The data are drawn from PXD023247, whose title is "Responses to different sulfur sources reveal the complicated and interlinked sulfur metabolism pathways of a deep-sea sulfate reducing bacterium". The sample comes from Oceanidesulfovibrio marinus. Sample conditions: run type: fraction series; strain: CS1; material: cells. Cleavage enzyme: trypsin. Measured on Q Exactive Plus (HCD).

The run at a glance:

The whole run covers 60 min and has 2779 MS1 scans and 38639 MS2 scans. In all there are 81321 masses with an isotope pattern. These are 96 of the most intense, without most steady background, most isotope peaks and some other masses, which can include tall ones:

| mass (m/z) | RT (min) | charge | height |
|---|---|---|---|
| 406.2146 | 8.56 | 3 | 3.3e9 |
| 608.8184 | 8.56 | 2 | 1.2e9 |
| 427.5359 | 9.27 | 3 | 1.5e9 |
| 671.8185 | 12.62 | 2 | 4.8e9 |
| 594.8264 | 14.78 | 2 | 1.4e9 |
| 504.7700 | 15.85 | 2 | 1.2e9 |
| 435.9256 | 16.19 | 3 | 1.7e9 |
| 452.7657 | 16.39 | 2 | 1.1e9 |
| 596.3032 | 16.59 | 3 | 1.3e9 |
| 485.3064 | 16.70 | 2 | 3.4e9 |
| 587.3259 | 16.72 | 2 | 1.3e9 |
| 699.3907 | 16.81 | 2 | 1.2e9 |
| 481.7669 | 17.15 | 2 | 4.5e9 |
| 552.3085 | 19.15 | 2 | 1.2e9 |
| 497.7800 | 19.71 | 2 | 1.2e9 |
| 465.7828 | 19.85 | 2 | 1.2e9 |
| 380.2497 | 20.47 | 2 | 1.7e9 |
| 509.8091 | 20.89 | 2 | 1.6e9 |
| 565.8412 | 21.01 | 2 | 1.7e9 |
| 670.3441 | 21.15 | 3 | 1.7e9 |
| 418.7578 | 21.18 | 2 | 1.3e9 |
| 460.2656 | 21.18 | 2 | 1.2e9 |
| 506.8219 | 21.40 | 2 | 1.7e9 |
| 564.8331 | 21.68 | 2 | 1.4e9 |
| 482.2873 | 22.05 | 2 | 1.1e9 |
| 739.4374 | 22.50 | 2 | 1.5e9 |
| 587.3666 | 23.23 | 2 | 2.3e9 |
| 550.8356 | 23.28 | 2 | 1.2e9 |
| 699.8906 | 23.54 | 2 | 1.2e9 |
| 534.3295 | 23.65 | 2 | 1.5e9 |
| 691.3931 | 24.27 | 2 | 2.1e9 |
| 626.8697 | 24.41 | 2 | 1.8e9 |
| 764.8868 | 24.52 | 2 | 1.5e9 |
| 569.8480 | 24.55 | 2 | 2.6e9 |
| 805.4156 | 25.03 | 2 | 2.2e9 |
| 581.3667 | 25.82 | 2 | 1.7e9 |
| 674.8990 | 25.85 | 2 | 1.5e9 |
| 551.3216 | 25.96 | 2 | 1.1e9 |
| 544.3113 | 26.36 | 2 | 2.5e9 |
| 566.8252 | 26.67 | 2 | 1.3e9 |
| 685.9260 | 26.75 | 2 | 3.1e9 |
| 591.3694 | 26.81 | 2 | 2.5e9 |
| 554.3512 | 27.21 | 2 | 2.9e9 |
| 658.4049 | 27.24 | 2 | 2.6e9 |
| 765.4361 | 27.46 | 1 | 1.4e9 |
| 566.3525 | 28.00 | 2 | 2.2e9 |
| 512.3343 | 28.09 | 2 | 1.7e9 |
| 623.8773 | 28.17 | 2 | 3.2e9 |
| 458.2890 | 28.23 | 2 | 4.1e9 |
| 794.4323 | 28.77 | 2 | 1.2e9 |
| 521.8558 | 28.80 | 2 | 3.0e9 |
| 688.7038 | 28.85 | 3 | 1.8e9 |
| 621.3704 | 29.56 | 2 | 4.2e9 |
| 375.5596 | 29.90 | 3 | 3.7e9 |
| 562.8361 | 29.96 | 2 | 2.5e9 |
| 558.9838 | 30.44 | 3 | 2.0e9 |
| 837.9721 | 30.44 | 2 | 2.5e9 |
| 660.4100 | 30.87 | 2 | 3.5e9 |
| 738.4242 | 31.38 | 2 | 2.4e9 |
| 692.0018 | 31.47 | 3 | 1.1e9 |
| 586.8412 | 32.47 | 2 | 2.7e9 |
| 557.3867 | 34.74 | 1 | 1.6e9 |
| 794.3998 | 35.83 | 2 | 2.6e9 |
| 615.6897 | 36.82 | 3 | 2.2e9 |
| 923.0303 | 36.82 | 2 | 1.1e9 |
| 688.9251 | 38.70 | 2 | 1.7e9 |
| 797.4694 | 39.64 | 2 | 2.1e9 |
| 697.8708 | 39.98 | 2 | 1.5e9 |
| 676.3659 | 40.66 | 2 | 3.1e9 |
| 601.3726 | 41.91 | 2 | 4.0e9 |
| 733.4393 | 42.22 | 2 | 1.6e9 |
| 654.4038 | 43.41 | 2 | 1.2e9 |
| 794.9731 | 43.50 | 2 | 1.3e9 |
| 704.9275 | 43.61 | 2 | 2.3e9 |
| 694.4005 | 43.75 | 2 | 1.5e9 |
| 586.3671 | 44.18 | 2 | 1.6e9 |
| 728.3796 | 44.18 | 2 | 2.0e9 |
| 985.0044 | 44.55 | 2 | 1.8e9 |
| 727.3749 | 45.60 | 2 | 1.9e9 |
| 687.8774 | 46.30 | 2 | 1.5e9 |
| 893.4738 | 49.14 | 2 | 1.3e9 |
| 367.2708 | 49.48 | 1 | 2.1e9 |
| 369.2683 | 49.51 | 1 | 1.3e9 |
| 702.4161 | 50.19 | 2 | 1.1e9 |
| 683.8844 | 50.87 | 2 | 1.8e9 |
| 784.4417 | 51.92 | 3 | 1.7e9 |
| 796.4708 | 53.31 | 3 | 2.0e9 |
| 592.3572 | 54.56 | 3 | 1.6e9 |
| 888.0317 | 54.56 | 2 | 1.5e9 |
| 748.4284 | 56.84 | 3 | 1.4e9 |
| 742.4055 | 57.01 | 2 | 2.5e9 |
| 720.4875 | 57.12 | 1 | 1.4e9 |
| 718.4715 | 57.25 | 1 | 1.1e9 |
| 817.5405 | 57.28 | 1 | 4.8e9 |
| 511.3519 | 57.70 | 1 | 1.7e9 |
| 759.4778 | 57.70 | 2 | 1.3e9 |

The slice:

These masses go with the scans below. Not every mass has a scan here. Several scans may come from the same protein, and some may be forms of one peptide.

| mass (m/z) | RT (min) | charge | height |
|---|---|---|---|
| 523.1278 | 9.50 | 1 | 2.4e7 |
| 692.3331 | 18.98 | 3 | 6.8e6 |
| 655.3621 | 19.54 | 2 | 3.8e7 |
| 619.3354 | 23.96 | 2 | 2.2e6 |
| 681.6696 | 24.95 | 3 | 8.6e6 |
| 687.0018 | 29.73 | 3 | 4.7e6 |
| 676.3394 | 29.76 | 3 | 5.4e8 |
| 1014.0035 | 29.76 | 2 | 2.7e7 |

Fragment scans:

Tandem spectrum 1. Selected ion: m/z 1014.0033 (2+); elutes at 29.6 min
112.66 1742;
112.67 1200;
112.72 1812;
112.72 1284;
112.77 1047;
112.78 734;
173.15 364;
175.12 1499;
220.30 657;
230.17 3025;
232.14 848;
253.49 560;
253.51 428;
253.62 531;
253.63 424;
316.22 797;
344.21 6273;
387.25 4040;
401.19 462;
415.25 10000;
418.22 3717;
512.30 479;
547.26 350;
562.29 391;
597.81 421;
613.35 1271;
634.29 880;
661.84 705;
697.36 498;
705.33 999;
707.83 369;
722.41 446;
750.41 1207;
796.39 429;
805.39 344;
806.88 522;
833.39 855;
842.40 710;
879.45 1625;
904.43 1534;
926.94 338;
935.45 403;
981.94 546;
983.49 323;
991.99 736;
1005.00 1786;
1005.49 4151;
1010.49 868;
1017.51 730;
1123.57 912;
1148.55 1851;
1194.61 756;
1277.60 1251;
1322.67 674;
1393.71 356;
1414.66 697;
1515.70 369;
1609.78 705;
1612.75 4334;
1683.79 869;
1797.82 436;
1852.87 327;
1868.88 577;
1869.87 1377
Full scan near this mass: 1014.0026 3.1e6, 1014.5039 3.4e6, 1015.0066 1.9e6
Candidate: [TMT6plex]-NAPTHEMLAQASEWGR
Conf.: firm
Runners-up: nothing close
Source protein: FprA family A-type flavoprotein (DQK91_13865, A0A6P1ZEH7)
Peak labels:
175.12: y1
230.17: whole tag
232.14: y2
316.22: a1
344.21: b1
387.25: a2
401.19: y3-NH3
415.25: b2
418.22: y3
512.30: b3
547.26: y4
562.29: b8++
597.81: b9++
613.35: b4
634.29: y5
661.84: b10++
697.36: b11++
705.33: y6
707.83: y12++
722.41: a5
750.41: b5
796.39: b13-H2O++
805.39: b13++
806.88: y14++
833.39: y7
842.40: y15++
879.45: b6
904.43: y8
926.94: b15++
1005.00: parent-H2O++
1005.49: parent-NH3++
1010.49: b7
1017.51: y9
1123.57: b8
1148.55: y10
1194.61: b9
1277.60: y11
1322.67: b10
1393.71: b11
1414.66: y12
1515.70: y13
1609.78: b13
1612.75: y14
1683.79: y15
1852.87: b15

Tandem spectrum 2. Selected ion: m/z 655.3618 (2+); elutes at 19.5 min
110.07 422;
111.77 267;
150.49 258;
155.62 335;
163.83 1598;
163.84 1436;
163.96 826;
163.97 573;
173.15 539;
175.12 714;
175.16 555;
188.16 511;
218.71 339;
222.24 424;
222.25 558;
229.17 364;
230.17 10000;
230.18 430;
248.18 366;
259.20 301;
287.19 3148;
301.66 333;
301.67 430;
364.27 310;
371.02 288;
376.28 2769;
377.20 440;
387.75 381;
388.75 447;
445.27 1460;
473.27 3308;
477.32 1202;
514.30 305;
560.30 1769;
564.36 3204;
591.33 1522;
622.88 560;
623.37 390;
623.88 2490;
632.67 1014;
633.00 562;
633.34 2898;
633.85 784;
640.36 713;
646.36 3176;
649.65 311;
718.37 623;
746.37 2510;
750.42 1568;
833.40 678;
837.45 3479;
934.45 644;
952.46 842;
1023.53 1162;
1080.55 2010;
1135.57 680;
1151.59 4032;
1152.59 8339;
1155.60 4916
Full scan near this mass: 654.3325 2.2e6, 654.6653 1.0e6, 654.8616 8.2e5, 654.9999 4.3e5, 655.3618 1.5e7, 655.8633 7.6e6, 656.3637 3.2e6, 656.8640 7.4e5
Candidate: [TMT6plex]-GWSGESTK[TMT6plex]
Conf.: firm
Runners-up: nothing close
Source protein: FprA family A-type flavoprotein (DQK91_13865, A0A6P1ZEH7)
Peak labels:
230.17: whole tag
259.20: a1
287.19: b1
376.28: y1
445.27: a2
473.27: b2
477.32: y2
560.30: b3
564.36: y3
646.36: parent-H2O++
718.37: a5
746.37: b5
750.42: y5
833.40: b6
837.45: y6
934.45: b7
1023.53: y7

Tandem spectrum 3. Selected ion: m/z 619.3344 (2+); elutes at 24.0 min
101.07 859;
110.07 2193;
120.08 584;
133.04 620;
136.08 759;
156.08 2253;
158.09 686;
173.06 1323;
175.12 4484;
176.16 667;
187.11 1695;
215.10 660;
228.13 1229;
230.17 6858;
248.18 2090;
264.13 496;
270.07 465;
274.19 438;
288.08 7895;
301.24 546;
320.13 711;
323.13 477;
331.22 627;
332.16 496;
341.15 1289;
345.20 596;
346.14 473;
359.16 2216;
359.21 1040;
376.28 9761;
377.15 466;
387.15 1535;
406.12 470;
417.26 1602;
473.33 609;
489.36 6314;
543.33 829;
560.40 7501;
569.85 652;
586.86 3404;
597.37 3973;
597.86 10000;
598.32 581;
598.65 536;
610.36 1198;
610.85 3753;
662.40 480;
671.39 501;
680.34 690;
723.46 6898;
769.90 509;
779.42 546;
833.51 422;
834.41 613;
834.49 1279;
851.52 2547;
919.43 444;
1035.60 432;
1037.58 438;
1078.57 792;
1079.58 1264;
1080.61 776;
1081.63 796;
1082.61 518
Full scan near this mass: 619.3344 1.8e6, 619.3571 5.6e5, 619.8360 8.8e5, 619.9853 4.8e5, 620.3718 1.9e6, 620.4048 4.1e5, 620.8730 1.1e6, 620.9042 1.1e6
Candidate: GDDVQYALK[TMT6plex]
Conf.: firm
Runners-up: nothing close
Source protein: FprA family A-type flavoprotein (DQK91_13865, A0A6P1ZEH7)
Peak labels:
101.07: imm(Q)
136.08: imm(Y)
173.06: b2
230.17: whole tag
270.07: b3-H2O
288.08: b3
359.16: a4
376.28: y1
387.15: b4
489.36: y2
560.40: y3
723.46: y4
834.49: y5-NH3
851.52: y5

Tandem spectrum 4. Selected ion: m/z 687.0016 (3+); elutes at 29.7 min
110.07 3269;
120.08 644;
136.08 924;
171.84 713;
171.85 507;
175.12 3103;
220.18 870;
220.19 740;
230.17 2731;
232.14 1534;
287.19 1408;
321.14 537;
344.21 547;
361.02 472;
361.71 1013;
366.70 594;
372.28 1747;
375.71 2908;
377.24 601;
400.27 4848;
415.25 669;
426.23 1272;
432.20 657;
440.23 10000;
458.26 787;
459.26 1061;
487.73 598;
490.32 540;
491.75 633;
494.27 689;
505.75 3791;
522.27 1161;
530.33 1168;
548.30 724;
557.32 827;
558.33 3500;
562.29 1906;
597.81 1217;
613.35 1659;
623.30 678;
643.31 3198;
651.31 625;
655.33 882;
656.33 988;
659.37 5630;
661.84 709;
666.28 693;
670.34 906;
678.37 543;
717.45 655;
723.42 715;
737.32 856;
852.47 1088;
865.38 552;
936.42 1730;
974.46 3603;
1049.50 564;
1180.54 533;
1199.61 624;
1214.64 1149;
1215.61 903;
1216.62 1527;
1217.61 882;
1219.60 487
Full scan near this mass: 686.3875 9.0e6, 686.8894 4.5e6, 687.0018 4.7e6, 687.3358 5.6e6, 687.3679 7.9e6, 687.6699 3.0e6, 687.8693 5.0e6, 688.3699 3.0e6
Relative to scan 1, this peptide measures about 31.99 Da heavier. Recurring here: scan 1's b1, b2, b4, b8++, b9++, b10++, y1 and y2. Moved by the same mass: that scan's y5 to 666.28, y6 to 737.32, y7 to 865.38, y8 to 936.42, y9 to 1049.50.
Candidate: [TMT6plex]-NAPTHEMLAQASEW[Dioxidation]GR
Conf.: good
Runners-up: nothing close
Source protein: FprA family A-type flavoprotein (DQK91_13865, A0A6P1ZEH7)
Peak labels:
110.07: imm(H)
175.12: y1
230.17: whole tag
232.14: y2
344.21: b1
366.70: b5-H2O++
375.71: b5++
415.25: b2
432.20: y3-H2O
440.23: b6++
505.75: b7++
562.29: b8++
597.81: b9++
613.35: b4
661.84: b10++
666.28: y5
737.32: y6
865.38: y7
936.42: y8
1049.50: y9
1180.54: y10

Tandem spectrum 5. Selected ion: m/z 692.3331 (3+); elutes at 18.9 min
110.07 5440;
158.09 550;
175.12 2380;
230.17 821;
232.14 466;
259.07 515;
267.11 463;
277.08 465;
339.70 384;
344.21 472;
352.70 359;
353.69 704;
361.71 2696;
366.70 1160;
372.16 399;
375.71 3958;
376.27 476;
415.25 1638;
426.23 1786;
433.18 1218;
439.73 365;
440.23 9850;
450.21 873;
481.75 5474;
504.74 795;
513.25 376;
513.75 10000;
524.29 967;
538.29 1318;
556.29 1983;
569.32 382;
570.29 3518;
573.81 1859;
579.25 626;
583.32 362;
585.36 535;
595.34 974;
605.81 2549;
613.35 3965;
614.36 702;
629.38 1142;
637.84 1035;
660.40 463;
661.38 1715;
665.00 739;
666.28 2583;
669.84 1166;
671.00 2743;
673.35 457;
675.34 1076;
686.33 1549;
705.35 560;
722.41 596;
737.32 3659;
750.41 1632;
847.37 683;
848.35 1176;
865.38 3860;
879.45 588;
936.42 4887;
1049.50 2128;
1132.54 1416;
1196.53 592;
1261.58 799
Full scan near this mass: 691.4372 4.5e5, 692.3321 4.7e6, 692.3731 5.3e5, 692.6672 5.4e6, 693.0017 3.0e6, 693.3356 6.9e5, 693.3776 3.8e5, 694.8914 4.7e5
Relative to scan 4, the neutral mass is about 15.99 Da heavier. Recurring here: scan 4's b6++, y1, y2, y5, y6, y7, y8 and y9. Moved by the same mass, divided by the ion's charge: scan 4's b7++ to 513.75, b8++ to 570.29, b9++ to 605.81, b10++ to 669.84, y10 to 1196.53.
Candidate: [TMT6plex]-NAPTHEM[Oxidation]LAQASEW[Dioxidation]GR
Conf.: good
Runners-up: nothing close
Source protein: FprA family A-type flavoprotein (DQK91_13865, A0A6P1ZEH7)
Peak labels:
110.07: imm(H)
158.09: y1-NH3
175.12: y1
230.17: whole tag
232.14: y2
259.07: int. EM[Oxidation]-H2O
267.11: int. HE
277.08: int. EM[Oxidation]
344.21: b1
366.70: b5-H2O++
375.71: b5++
415.25: b2
433.18: y3-NH3
440.23: b6++
450.21: y3
504.74: b7-H2O++
513.75: b7++
570.29: b8++
579.25: y4
585.36: a4
595.34: b4-H2O
605.81: b9++
613.35: b4
666.28: y5
669.84: b10++
671.00: parent-CH4SO+++
686.33: parent-H2O+++
705.35: b11++
722.41: a5
737.32: y6
750.41: b5
847.37: y7-H2O
848.35: y7-NH3
865.38: y7
879.45: b6
936.42: y8
1049.50: y9
1132.54: y10-CH4SO
1196.53: y10
1261.58: y11-CH4SO

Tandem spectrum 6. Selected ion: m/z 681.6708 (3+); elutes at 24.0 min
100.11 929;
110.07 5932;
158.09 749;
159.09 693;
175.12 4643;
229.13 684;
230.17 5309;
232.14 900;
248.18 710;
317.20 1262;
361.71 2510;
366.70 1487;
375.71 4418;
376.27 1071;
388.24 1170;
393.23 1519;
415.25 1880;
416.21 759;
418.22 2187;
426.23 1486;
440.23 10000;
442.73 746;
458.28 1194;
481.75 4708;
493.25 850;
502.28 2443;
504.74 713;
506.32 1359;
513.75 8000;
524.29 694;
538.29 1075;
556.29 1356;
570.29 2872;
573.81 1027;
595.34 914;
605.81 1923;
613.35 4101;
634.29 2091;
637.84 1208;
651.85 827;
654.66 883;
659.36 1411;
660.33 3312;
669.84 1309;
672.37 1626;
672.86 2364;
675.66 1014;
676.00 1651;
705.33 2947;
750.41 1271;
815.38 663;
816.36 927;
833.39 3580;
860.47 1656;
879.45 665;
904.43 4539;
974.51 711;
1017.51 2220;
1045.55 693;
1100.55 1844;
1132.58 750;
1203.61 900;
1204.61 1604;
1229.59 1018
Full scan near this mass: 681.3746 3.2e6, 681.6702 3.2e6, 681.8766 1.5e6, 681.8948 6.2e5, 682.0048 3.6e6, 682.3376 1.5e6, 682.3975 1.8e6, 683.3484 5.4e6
Relative to scan 1, this peptide measures about 16.00 Da heavier. Shared peaks include that scan's y1, y2, y3, y5, y6, y7, y8 and y9. Moved by the same mass, divided by the ion's charge: scan 1's b8++ to 570.29, b9++ to 605.81, b10++ to 669.84.
Candidate: [TMT6plex]-NAPTHEM[Oxidation]LAQASEWGR
Conf.: firm
Runners-up: nothing close
Source protein: FprA family A-type flavoprotein (DQK91_13865, A0A6P1ZEH7)
Peak labels:
110.07: imm(H)
158.09: y1-NH3
159.09: imm(W)
175.12: y1
230.17: whole tag
232.14: y2
366.70: b5-H2O++
375.71: b5++
415.25: b2
418.22: y3
440.23: b6++
504.74: b7-H2O++
513.75: b7++
570.29: b8++
595.34: b4-H2O
605.81: b9++
613.35: b4
634.29: y5
660.33: parent-CH4SO+++
669.84: b10++
675.66: parent-H2O+++
676.00: parent-NH3+++
705.33: y6
750.41: b5
815.38: y7-H2O
816.36: y7-NH3
833.39: y7
879.45: b6
904.43: y8
1017.51: y9
1100.55: y10-CH4SO
1229.59: y11-CH4SO

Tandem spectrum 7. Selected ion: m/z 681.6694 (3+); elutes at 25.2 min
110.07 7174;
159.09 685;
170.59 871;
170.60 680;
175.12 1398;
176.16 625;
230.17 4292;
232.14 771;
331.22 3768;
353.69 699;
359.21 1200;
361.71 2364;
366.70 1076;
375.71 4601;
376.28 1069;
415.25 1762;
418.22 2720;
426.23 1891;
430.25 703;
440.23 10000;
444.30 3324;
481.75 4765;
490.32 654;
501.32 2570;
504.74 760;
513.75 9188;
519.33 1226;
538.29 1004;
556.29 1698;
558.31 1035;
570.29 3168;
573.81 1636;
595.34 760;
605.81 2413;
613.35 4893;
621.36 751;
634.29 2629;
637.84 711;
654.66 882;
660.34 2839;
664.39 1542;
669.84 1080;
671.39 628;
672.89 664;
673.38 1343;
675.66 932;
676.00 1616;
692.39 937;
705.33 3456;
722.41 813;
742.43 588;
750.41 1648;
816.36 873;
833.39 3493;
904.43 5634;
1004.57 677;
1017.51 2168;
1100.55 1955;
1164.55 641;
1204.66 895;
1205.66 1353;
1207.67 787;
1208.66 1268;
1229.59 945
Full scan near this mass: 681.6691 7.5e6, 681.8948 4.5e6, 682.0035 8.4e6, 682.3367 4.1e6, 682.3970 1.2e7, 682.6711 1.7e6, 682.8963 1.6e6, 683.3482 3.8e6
The same precursor as scan 6. The peaks in common include that scan's y1, y2, y3, y5, y6, y7, y8 and y9.
Candidate: [TMT6plex]-NAPTHEM[Oxidation]LAQASEWGR
Conf.: firm
Runners-up: nothing close
Source protein: FprA family A-type flavoprotein (DQK91_13865, A0A6P1ZEH7)
Peak labels:
110.07: imm(H)
159.09: imm(W)
175.12: y1
230.17: whole tag
232.14: y2
366.70: b5-H2O++
375.71: b5++
415.25: b2
418.22: y3
440.23: b6++
504.74: b7-H2O++
513.75: b7++
570.29: b8++
595.34: b4-H2O
605.81: b9++
613.35: b4
634.29: y5
660.34: parent-CH4SO+++
669.84: b10++
675.66: parent-H2O+++
676.00: parent-NH3+++
705.33: y6
722.41: a5
750.41: b5
816.36: y7-NH3
833.39: y7
904.43: y8
1017.51: y9
1100.55: y10-CH4SO
1164.55: y10
1229.59: y11-CH4SO

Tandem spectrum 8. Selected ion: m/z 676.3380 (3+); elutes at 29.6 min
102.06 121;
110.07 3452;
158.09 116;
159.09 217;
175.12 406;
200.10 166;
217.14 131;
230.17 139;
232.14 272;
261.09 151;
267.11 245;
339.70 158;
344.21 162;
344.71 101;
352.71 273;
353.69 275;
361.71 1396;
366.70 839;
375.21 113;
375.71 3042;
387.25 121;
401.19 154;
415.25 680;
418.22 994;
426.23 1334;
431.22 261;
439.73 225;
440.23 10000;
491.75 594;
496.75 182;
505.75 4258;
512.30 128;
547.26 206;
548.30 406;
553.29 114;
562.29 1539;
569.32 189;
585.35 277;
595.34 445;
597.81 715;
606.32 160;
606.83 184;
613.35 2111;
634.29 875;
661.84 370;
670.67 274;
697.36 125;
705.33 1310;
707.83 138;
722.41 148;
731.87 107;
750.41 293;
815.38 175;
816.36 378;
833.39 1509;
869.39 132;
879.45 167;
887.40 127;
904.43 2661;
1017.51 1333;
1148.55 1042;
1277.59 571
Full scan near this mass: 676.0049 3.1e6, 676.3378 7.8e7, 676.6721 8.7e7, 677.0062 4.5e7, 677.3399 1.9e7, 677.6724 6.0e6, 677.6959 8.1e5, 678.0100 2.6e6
The same neutral mass as scan 1, in a different charge state and at about the same time. Recurring here: that scan's y5, y6, y7, y8, y9, y10, y11 and y12++.
Candidate: [TMT6plex]-NAPTHEMLAQASEWGR
Conf.: firm
Runners-up: nothing close
Source protein: FprA family A-type flavoprotein (DQK91_13865, A0A6P1ZEH7)
Peak labels:
102.06: imm(E)
110.07: imm(H)
158.09: y1-NH3
159.09: imm(W)
175.12: y1
200.10: int. AQ
230.17: whole tag
232.14: y2
261.09: int. EM
267.11: int. HE
344.21: b1
366.70: b5-H2O++
375.71: b5++
387.25: a2
401.19: y3-NH3
415.25: b2
418.22: y3
431.22: b6-H2O++
440.23: b6++
496.75: b7-H2O++
505.75: b7++
512.30: b3
547.26: y4
553.29: b8-H2O++
562.29: b8++
585.35: a4
595.34: b4-H2O
597.81: b9++
613.35: b4
634.29: y5
661.84: b10++
670.67: parent-NH3+++
697.36: b11++
705.33: y6
707.83: y12++
722.41: a5
731.87: b12-H2O++
750.41: b5
815.38: y7-H2O
816.36: y7-NH3
833.39: y7
879.45: b6
887.40: y8-NH3
904.43: y8
1017.51: y9
1148.55: y10
1277.59: y11

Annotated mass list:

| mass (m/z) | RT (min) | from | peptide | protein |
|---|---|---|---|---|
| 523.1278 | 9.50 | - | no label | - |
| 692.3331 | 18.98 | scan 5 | [TMT6plex]-NAPTHEM[Oxidation]LAQASEW[Dioxidation]GR | FprA family A-type flavoprotein (A0A6P1ZEH7) |
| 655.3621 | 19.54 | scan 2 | [TMT6plex]-GWSGESTK[TMT6plex] | FprA family A-type flavoprotein (A0A6P1ZEH7) |
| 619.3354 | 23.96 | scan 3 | GDDVQYALK[TMT6plex] | FprA family A-type flavoprotein (A0A6P1ZEH7) |
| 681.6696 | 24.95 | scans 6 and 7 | [TMT6plex]-NAPTHEM[Oxidation]LAQASEWGR | FprA family A-type flavoprotein (A0A6P1ZEH7) |
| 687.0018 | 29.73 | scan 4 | [TMT6plex]-NAPTHEMLAQASEW[Dioxidation]GR | FprA family A-type flavoprotein (A0A6P1ZEH7) |
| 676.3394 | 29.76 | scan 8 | [TMT6plex]-NAPTHEMLAQASEWGR | FprA family A-type flavoprotein (A0A6P1ZEH7) |
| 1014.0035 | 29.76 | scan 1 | [TMT6plex]-NAPTHEMLAQASEWGR | FprA family A-type flavoprotein (A0A6P1ZEH7) |

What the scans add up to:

- Scans 1, 2, 3, 4, 5, 6, 7 and 8: 3 peptides of FprA family A-type flavoprotein (DQK91_13865, A0A6P1ZEH7). These scans cover residues 234-242, 347-354 and 376-391 of its 403 residues.